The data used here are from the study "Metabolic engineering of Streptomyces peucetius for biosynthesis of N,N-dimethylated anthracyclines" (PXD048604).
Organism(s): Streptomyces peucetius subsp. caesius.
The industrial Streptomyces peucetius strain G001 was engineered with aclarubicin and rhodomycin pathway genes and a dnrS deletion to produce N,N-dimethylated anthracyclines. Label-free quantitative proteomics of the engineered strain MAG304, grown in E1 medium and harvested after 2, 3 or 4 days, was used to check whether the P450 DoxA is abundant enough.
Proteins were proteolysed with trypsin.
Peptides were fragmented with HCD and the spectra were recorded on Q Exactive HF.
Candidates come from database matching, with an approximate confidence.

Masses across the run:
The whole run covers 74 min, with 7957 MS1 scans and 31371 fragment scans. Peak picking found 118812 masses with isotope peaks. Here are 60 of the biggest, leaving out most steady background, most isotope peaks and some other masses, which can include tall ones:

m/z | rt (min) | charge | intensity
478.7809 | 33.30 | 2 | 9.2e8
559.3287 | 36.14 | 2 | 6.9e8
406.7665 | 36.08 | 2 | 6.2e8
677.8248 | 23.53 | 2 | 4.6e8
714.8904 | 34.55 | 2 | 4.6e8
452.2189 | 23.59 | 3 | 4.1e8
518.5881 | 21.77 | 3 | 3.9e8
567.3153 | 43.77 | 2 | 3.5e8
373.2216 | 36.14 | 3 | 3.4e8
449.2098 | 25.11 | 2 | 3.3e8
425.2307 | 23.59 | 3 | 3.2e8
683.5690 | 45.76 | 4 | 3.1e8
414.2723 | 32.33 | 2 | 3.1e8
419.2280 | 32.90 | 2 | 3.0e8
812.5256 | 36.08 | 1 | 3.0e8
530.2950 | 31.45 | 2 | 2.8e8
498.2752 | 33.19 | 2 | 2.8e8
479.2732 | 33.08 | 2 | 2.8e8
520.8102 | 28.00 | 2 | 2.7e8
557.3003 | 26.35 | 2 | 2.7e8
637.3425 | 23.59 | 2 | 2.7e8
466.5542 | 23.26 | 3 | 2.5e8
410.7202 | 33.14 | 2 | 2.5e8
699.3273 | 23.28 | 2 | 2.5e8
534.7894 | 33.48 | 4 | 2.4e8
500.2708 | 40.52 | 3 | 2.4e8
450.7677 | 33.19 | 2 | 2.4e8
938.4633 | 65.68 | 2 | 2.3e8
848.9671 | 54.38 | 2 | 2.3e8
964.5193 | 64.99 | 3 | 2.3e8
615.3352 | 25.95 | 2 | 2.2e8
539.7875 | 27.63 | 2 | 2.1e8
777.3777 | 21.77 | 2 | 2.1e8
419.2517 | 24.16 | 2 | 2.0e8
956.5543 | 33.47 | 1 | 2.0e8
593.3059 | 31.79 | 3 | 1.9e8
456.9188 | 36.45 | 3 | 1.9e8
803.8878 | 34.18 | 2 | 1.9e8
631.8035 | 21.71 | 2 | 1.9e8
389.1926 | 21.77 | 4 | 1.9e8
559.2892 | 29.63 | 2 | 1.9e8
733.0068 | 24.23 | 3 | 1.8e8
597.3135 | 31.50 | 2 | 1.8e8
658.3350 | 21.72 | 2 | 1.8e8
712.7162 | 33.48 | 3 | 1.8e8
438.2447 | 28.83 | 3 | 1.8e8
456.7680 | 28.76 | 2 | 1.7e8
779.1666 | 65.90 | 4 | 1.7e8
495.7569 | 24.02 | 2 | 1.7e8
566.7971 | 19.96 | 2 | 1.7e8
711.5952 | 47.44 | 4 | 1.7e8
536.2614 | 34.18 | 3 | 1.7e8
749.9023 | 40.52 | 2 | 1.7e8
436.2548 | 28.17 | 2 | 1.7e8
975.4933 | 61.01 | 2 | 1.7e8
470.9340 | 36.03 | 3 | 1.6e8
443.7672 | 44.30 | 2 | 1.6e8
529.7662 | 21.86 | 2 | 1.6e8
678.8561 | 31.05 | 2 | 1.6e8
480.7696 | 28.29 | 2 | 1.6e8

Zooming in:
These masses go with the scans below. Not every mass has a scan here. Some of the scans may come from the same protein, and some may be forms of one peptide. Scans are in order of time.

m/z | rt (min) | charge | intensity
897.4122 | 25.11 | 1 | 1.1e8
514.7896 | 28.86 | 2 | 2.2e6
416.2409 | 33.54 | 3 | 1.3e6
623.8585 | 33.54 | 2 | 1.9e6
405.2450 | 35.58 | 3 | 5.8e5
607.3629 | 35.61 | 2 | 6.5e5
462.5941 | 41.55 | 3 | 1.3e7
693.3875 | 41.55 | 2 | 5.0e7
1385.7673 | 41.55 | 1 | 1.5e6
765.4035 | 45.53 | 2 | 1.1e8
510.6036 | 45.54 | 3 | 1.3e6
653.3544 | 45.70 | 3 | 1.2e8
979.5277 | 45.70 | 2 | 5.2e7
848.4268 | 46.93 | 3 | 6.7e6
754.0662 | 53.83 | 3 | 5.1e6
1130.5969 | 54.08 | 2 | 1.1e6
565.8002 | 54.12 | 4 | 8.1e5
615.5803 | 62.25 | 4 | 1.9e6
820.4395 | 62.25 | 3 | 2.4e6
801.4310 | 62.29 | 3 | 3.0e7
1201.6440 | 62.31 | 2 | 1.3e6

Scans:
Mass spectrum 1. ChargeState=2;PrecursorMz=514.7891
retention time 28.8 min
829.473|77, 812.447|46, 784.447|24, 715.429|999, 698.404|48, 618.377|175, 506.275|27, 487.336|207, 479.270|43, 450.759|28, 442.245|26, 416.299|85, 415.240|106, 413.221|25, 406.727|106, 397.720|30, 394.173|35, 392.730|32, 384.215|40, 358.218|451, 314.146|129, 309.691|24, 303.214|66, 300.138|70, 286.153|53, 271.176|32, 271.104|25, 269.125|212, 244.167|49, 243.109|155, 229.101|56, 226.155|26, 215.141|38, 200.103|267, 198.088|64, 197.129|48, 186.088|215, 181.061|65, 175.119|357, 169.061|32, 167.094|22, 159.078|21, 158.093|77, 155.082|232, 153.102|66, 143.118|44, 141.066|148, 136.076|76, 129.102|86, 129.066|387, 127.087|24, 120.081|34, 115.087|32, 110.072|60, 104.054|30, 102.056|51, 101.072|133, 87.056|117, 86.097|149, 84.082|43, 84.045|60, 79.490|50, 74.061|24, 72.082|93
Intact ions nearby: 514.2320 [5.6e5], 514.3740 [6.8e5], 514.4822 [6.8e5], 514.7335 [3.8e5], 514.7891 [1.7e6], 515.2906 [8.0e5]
Best candidate: AGANPMALKR
ID confidence: 99%
Fragment ions:
  84.082 imm K-NH3
  86.097 imm L/I
  87.056 imm N
  101.072 a2
  104.054 imm M
  129.066 b2
  158.093 y1-NH3
  175.119 y1
  186.088 int. AN
  200.103 b3
  229.101 int. PM
  243.109 int. GAN
  286.153 a4
  300.138 int. PMA
  303.214 y2
  309.691 y5 2+
  314.146 b4
  358.218 y6 2+
  394.173 b5-NH3
  406.727 y7-NH3 2+
  413.221 int. PMAL
  415.240 y7 2+
  416.299 y3
  442.245 y8-NH3 2+
  450.759 y8 2+
  479.270 y9 2+
  487.336 y4
  506.275 parent-NH3 2+
  618.377 y5
  698.404 y6-NH3
  715.429 y6
  812.447 y7-NH3
  829.473 y7

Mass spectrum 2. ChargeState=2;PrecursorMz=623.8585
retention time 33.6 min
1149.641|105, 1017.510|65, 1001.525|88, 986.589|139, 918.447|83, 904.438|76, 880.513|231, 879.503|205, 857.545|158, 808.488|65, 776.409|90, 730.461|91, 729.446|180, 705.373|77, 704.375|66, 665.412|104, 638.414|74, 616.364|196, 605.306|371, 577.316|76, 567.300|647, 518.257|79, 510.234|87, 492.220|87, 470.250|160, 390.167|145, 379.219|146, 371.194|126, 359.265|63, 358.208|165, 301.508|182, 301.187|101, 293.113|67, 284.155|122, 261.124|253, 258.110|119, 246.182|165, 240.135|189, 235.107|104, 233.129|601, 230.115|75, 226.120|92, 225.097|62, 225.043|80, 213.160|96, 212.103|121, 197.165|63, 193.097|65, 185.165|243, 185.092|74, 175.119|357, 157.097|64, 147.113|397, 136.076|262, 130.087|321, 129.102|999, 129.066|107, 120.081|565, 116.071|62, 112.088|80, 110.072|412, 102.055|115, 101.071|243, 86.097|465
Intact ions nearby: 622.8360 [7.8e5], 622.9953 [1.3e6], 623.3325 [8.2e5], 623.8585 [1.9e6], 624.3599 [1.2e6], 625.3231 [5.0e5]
Best candidate: PYEKIGAELVK
ID confidence: 99%
Fragment ions:
  86.097 imm L/I
  102.055 imm E
  129.102 y1-H2O
  130.087 y1-NH3
  136.076 imm Y
  147.113 y1
  233.129 a2
  246.182 y2
  258.110 int. GAE
  261.124 b2
  359.265 y3
  371.194 b7-H2O 2+
  390.167 b3
  518.257 b4
  616.364 y6
  729.446 y7
  857.545 y8
  986.589 y9
  1001.525 b9
  1149.641 y10

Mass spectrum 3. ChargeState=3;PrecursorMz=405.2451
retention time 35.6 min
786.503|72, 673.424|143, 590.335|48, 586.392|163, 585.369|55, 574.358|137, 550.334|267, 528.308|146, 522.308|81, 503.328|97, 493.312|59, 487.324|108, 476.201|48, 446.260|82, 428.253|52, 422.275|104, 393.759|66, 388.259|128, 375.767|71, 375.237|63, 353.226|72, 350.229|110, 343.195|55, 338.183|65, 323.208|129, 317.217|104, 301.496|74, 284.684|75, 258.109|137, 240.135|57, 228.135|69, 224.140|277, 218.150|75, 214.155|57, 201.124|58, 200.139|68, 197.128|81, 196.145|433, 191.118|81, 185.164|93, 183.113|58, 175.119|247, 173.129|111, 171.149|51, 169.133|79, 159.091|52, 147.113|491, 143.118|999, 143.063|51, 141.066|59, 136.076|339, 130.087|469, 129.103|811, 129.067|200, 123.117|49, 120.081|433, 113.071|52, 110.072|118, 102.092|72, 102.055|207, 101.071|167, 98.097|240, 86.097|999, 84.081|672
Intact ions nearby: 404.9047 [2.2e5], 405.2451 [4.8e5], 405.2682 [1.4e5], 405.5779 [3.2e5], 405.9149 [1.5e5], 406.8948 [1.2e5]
Best candidate: [Carbamidomethyl]-IGAELVKEVAK
ID confidence: 85%
Fragment ions:
  84.081 imm K-NH3
  86.097 imm L/I
  102.055 imm E
  129.103 y1-H2O
  130.087 y1-NH3
  143.118 a1
  147.113 y1
  200.139 a2
  201.124 y2-NH3
  218.150 y2
  228.135 b2
  258.109 int. GAE
  317.217 y3
  393.759 y7 2+
  428.253 y4-H2O
  446.260 y4
  522.308 y10 2+
  574.358 y5
  673.424 y6
  786.503 y7

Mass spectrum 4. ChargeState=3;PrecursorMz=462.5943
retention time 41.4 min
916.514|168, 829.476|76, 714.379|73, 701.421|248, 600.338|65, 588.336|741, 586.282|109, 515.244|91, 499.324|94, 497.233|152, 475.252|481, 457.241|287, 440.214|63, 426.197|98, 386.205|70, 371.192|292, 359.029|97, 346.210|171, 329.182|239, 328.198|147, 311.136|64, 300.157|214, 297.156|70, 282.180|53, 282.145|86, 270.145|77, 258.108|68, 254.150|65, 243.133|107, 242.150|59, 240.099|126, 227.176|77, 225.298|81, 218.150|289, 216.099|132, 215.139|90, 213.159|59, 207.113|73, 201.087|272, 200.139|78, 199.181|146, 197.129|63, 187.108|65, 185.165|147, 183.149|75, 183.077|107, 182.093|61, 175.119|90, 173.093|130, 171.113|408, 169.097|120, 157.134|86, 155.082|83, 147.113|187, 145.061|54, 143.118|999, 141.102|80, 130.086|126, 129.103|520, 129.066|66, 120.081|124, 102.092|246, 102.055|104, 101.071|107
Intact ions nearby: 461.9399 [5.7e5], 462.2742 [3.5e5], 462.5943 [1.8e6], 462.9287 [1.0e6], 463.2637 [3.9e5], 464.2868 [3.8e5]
Best candidate: AVEAVSGALLEQAK
ID confidence: 99%
Fragment ions:
  101.071 imm Q
  102.055 imm E
  129.066 int. GA
  129.103 y1-H2O
  130.086 y1-NH3
  143.118 a2
  145.061 int. SG
  147.113 y1
  169.097 int. VS-H2O
  171.113 b2
  173.093 int. EA-CO
  183.077 int. EA-H2O
  187.108 int. VS
  199.181 int. LL-CO
  200.139 y2-H2O
  201.087 int. EA
  215.139 int. LE-CO
  216.099 int. SGA
  218.150 y2
  227.176 int. LL
  240.099 int. EQ-H2O
  242.150 int. GAL
  243.133 int. LE
  258.108 int. EQ
  282.145 b3-H2O
  300.157 b3
  328.198 y3-H2O
  329.182 y3-NH3
  346.210 y3
  371.192 b4
  457.241 y4-H2O
  475.252 y4
  588.336 y5
  701.421 y6
  829.476 y8
  916.514 y9

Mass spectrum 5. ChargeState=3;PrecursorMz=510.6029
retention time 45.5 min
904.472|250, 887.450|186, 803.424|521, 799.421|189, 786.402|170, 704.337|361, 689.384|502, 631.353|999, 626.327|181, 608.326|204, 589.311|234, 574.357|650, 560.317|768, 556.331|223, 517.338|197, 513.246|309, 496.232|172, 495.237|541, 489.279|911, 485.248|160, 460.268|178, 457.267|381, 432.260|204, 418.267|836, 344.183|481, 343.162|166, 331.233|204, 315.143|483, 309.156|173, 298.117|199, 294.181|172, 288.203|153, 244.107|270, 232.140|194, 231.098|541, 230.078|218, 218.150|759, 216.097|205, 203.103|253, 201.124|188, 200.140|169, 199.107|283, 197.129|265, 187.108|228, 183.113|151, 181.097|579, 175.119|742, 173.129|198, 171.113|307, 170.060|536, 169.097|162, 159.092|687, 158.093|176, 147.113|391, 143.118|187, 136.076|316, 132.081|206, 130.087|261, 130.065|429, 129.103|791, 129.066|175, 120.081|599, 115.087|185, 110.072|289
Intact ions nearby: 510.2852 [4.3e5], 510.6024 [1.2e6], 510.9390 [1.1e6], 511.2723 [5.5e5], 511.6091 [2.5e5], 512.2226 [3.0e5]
Best candidate: WGAPTITNDGVSIAK
ID confidence: 99%
Fragment ions:
  129.103 y1-H2O
  130.087 y1-NH3
  147.113 y1
  159.092 imm W
  200.140 y2-H2O
  201.124 y2-NH3
  218.150 y2
  244.107 b2
  315.143 b3
  331.233 y3
  418.267 y4
  485.248 a5
  495.237 b5-H2O
  513.246 b5
  517.338 y5
  574.357 y6
  608.326 y12 2+
  626.327 b6
  689.384 y7
  786.402 y8-NH3
  803.424 y8
  887.450 y9-NH3
  904.472 y9

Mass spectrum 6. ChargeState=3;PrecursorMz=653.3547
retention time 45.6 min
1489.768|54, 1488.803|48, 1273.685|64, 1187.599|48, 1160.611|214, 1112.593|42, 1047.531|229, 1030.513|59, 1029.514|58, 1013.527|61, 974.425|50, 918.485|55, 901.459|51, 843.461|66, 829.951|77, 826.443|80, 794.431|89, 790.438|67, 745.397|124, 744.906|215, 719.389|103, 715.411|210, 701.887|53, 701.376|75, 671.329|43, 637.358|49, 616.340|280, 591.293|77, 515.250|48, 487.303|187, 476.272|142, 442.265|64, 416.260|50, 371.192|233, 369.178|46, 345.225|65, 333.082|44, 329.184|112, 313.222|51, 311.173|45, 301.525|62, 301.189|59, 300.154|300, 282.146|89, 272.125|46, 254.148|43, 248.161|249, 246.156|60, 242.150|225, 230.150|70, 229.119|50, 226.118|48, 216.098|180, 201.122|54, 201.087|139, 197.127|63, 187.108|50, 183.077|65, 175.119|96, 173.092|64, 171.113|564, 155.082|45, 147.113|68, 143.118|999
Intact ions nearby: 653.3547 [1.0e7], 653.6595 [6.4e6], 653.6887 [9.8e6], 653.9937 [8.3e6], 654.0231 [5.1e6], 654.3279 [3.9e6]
Compared with scan 4, the neutral mass is about 572.28 Da heavier. Shared peaks include that scan's b2, b3, b4 and y1. Moved by the same mass: that scan's y2 to 790.438 (y7 here), y3 to 918.485 (y8 here), y4 to 1047.531 (y9 here), y5 to 1160.611 (y10 here), y6 to 1273.685 (y11 here).
Best candidate: AVEAVSGALLEQAKDVETK
ID confidence: 99%
Fragment ions:
  143.118 a2
  147.113 y1
  171.113 b2
  173.092 int. EA-CO
  183.077 int. EA-H2O
  187.108 int. VS
  201.087 int. EA
  201.122 int. VE-CO
  216.098 int. SGA
  229.119 int. VE
  230.150 y2-H2O
  248.161 y2
  282.146 b3-H2O
  300.154 b3
  329.184 int. SGAL
  371.192 b4
  476.272 y4
  591.293 y5
  637.358 y11 2+
  701.376 y13 2+
  719.389 y6
  744.906 y14 2+
  790.438 y7
  794.431 y15 2+
  829.951 y16 2+
  901.459 y8-NH3
  918.485 y8
  1029.514 y9-H2O
  1030.513 y9-NH3
  1047.531 y9
  1160.611 y10
  1273.685 y11
  1488.803 y14
Likely co-fragmented peptide: AVAVGC[Carbamidomethyl]DVSDAAQVEAAVAR [z=3] - y1 175.119, b3 242.150, y2 246.156, y3 345.225, y4 416.260, y6 616.340, y7 715.411, y8 843.461, b10 974.425, y12 1187.599

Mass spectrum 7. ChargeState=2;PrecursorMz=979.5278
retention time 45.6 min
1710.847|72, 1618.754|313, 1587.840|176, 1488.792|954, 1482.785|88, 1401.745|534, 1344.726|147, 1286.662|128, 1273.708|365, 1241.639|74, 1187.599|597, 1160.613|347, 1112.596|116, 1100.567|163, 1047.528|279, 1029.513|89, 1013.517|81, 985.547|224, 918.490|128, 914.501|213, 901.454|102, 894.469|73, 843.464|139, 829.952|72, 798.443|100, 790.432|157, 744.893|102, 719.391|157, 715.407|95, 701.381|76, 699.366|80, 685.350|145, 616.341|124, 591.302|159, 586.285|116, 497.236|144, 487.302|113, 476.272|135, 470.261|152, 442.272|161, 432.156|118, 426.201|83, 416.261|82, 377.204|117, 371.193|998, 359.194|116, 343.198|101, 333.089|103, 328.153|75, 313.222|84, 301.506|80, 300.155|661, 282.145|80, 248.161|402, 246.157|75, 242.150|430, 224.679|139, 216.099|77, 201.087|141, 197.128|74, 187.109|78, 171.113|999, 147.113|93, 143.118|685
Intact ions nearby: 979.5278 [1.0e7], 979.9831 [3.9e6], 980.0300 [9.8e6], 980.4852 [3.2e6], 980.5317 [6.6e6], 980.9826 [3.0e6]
The same neutral mass as scan 6, at another charge and at about the same time. Recurring here: scan 6's y8, y9, y10, y11, y13 2+, y14, y14 2+ and y16 2+.
Best candidate: AVEAVSGALLEQAKDVETK
ID confidence: 99%
Fragment ions:
  143.118 a2
  147.113 y1
  171.113 b2
  187.109 int. VS
  201.087 int. EA
  216.099 int. SGA
  248.161 y2
  282.145 b3-H2O
  300.155 b3
  343.198 a4
  359.194 y3-H2O
  371.193 b4
  377.204 y3
  470.261 b5
  476.272 y4
  591.302 y5
  685.350 b8
  701.381 y13 2+
  719.391 y6
  744.893 y14 2+
  790.432 y7
  798.443 b9
  829.952 y16 2+
  894.469 y17 2+
  901.454 y8-NH3
  918.490 y8
  1029.513 y9-H2O
  1047.528 y9
  1160.613 y10
  1273.708 y11
  1344.726 y12
  1401.745 y13
  1482.785 b15
  1488.792 y14
  1587.840 y15
Likely co-fragmented peptide: AVAVGC[Carbamidomethyl]DVSDAAQVEAAVAR [z=2] - b3 242.150, y2 246.157, y4 416.261, y5 487.302, y6 616.341, y7 715.407, y8 843.464, y9 914.501, y10 985.547, y11 1100.567, y12 1187.599, y13 1286.662, y16 1618.754

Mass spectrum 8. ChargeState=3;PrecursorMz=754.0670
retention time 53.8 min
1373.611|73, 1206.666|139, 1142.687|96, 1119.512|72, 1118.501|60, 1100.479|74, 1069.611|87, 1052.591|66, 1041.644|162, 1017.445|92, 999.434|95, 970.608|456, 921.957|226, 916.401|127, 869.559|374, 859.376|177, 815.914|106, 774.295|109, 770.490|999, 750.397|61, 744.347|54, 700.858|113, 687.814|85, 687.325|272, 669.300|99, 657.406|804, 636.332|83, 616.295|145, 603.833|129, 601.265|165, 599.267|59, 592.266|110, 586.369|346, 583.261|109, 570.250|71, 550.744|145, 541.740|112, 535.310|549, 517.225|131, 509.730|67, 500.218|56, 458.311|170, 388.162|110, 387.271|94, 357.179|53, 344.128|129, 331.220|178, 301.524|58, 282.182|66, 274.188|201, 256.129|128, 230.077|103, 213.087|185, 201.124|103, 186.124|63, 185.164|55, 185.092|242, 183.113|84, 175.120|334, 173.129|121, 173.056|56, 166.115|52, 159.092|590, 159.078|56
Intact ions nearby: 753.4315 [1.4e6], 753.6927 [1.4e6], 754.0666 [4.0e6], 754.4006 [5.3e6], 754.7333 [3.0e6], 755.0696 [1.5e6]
Best candidate: [Carbamidomethyl]-KTDDVAGDGTTTATVLAQALVR
ID confidence: 55%
Could also be: K[Carbamidomethyl]TDDVAGDGTTTATVLAQALVR (confidence 30%)
Fragment ions (best match):
  159.078 int. GT
  173.056 int. GD
  173.129 int. TV-CO
  175.120 y1
  183.113 int. TV-H2O
  186.124 b1
  201.124 int. TV
  230.077 int. GDG
  274.188 y2
  387.271 y3
  458.311 y4
  500.218 b10-H2O 2+
  517.225 b4
  550.744 b11-H2O 2+
  586.369 y5
  599.267 b5-NH3
  601.265 b12-H2O 2+
  616.295 b5
  657.406 y6
  687.325 b6
  687.814 b14-NH3 2+
  744.347 b7
  770.490 y7
  859.376 b8
  869.559 y8
  916.401 b9
  970.608 y9
  999.434 b10-H2O
  1017.445 b10
  1041.644 y10
  1100.479 b11-H2O
  1118.501 b11
  1119.512 b11 iso1
  1142.687 y11
  1373.611 b14-H2O

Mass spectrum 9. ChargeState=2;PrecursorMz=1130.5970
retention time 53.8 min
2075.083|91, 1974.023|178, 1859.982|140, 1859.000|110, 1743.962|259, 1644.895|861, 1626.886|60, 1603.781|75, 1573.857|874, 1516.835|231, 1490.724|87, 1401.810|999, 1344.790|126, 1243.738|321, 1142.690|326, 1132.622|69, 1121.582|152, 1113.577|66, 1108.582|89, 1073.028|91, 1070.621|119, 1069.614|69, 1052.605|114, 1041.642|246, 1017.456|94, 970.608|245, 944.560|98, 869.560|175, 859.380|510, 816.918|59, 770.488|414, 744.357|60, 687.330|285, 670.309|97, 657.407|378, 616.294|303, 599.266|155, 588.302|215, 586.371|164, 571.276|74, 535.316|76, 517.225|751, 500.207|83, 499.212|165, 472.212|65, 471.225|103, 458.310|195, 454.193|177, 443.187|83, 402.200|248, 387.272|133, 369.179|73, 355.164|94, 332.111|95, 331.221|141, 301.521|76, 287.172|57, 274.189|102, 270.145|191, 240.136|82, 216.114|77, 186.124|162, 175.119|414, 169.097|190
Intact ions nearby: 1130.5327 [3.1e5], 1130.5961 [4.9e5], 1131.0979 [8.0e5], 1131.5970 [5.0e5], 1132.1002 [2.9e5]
Best candidate: [Carbamidomethyl]-KTDDVAGDGTTTATVLAQALVR
ID confidence: 90%
Fragment ions:
  175.119 y1
  186.124 b1
  270.145 b2-NH3
  274.189 y2
  287.172 b2
  332.111 int. TDD
  387.272 y3
  402.200 b3
  458.310 y4
  499.212 b4-H2O
  517.225 b4
  586.371 y5
  588.302 a5
  599.266 b5-NH3
  616.294 b5
  657.407 y6
  670.309 b6-NH3
  687.330 b6
  744.357 b7
  770.488 y7
  859.380 b8
  869.560 y8
  970.608 y9
  1017.456 b10
  1041.642 y10
  1121.582 parent-H2O 2+
  1142.690 y11
  1243.738 y12
  1344.790 y13
  1401.810 y14
  1516.835 y15
  1573.857 y16
  1603.781 b16
  1626.886 y17-H2O
  1644.895 y17
  1743.962 y18
  1859.000 y19
  1974.023 y20
  2075.083 y21

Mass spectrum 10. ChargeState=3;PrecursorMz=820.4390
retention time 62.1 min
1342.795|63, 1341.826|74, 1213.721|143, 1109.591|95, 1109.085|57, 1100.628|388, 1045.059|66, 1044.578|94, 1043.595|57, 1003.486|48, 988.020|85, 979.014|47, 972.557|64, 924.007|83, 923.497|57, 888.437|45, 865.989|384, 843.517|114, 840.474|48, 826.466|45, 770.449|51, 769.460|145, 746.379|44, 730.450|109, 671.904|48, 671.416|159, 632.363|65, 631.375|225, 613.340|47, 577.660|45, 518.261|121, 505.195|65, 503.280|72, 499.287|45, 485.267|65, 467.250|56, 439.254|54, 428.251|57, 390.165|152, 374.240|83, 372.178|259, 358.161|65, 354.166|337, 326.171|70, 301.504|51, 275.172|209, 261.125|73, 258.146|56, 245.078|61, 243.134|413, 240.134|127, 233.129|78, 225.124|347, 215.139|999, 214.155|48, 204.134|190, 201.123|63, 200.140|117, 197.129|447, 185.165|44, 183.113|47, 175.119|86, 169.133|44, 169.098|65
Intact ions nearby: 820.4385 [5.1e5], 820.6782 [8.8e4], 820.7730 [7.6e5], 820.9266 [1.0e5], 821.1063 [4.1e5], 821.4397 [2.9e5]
Best candidate: unidentified

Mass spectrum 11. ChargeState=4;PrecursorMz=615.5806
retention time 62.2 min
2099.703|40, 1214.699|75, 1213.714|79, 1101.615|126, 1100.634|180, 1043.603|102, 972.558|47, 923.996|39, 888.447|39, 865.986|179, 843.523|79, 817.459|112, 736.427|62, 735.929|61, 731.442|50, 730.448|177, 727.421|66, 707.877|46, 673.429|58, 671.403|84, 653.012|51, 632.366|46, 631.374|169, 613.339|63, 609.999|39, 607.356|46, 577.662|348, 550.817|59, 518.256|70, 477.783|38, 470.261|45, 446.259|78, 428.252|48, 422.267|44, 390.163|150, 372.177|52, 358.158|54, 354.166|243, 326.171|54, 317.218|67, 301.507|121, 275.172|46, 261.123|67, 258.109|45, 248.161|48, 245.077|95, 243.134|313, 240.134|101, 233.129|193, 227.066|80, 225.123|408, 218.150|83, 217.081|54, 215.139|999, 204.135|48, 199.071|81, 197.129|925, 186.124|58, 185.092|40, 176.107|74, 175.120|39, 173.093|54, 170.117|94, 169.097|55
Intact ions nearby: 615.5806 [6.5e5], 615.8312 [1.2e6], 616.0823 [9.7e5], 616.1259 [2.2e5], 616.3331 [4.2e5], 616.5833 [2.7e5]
Compared with scan 3, this peptide measures about 1245.58 Da heavier. The peaks in common include that scan's y2, y3 and y4.
Best candidate: EIELEDPYEKIGAELVK[Carbamidomethyl]EVAK
ID confidence: 75%
Fragment ions:
  215.139 a2
  217.081 int. ED-CO
  218.150 y2
  225.123 b2-H2O
  227.066 int. ED-H2O
  233.129 int. PY-CO
  243.134 b2
  245.077 int. ED
  258.109 int. GAE
  261.123 int. PY
  317.218 y3
  354.166 b3-H2O
  358.158 int. LED
  372.177 b3
  390.163 int. PYE
  422.267 y7 2+
  428.252 y4-H2O
  446.259 y4
  477.783 y8-H2O 2+
  518.256 int. PYEK
  550.817 y10 2+
  577.662 y15 3+
  607.356 y11 2+
  631.374 y5
  671.403 y12 2+
  727.421 y13-NH3 2+
  730.448 y6
  735.929 y13 2+
  736.427 y13 2+ iso1
  817.459 y14 2+
  843.523 y7
  865.986 y15 2+
  972.558 y8
  1043.603 y9
  1100.634 y10
  1213.714 y11

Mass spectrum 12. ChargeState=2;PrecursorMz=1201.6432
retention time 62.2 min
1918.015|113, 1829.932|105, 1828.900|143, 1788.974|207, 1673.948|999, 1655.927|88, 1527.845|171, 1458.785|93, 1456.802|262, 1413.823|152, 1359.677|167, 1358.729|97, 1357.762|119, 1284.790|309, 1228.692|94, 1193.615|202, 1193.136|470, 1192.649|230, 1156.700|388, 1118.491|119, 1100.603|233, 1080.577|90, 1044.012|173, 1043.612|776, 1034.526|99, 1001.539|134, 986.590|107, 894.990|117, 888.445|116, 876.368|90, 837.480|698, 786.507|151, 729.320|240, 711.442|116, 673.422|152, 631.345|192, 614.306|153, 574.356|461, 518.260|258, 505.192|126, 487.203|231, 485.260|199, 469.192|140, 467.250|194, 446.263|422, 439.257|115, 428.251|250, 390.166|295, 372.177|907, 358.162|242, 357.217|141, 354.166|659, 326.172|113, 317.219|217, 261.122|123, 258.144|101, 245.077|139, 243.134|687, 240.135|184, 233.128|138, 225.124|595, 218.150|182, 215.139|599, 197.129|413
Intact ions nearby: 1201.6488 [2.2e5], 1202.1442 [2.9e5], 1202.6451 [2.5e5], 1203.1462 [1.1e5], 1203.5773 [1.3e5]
Compared with scan 3, this peptide measures about 1188.56 Da heavier. Recurring here: that scan's y2, y3, y4, y5, y6 and y7.
Best candidate: EIELEDPYEKIGAELVKEVAK
ID confidence: 99%
Fragment ions:
  215.139 a2
  218.150 y2
  225.124 b2-H2O
  233.128 int. PY-CO
  240.135 int. EK-H2O
  243.134 b2
  245.077 int. ED
  258.144 int. EK
  261.122 int. PY
  317.219 y3
  354.166 b3-H2O
  358.162 int. LED
  372.177 b3
  390.166 int. PYE
  428.251 y4-H2O
  446.263 y4
  467.250 b4-H2O
  485.260 b4
  487.203 int. ELED
  505.192 int. EDPY
  518.260 int. PYEK
  574.356 y5
  614.306 b5
  631.345 int. PYEKI
  673.422 y6
  786.507 y7
  837.480 y15 2+
  894.990 y16 2+
  986.590 y9
  1034.526 b18-H2O 2+
  1043.612 y10
  1080.577 y19 2+
  1118.491 b9
  1156.700 y11
  1193.136 parent-NH3 2+
  1284.790 y12
  1359.677 b11
  1413.823 y13
  1655.927 y15-H2O
  1673.948 y15
  1788.974 y16
  1918.015 y17

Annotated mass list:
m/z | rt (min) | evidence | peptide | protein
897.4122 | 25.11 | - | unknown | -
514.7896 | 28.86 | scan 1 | AGANPMALKR | groL
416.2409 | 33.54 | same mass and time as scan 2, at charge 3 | PYEKIGAELVK | groL
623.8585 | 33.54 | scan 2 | PYEKIGAELVK | groL
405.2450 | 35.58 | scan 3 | [Carbamidomethyl]-IGAELVKEVAK | groL
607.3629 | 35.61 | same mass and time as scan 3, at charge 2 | [Carbamidomethyl]-IGAELVKEVAK | groL
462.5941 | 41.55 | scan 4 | AVEAVSGALLEQAK | groL
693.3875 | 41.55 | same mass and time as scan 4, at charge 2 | AVEAVSGALLEQAK | groL
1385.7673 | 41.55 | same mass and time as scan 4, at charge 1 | AVEAVSGALLEQAK | groL
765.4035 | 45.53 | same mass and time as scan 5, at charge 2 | WGAPTITNDGVSIAK | groL
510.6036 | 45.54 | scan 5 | WGAPTITNDGVSIAK | groL
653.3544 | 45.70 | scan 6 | AVEAVSGALLEQAKDVETK | groL
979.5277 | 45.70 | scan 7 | AVEAVSGALLEQAKDVETK | groL
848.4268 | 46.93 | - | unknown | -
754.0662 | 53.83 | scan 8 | [Carbamidomethyl]-KTDDVAGDGTTTATVLAQALVR (site uncertain) | groL
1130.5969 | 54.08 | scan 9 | [Carbamidomethyl]-KTDDVAGDGTTTATVLAQALVR | groL
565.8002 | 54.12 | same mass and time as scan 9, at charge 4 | [Carbamidomethyl]-KTDDVAGDGTTTATVLAQALVR | groL
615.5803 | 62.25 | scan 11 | EIELEDPYEKIGAELVK[Carbamidomethyl]EVAK (uncertain) | groL, if the peptide is right
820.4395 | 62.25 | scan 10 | unknown | -
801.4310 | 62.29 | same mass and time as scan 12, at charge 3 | EIELEDPYEKIGAELVKEVAK | groL
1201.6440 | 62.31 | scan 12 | EIELEDPYEKIGAELVKEVAK | groL

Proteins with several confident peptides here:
- Scans 1, 2, 3, 4, 5, 6, 7, 8, 9 and 12: 8 peptides of Chaperonin GroEL (groL, A0ABY6I7C9). These scans cover residues 43-100, 108-117 and 122-140 of its 540 residues. Scan 11 may belong here too.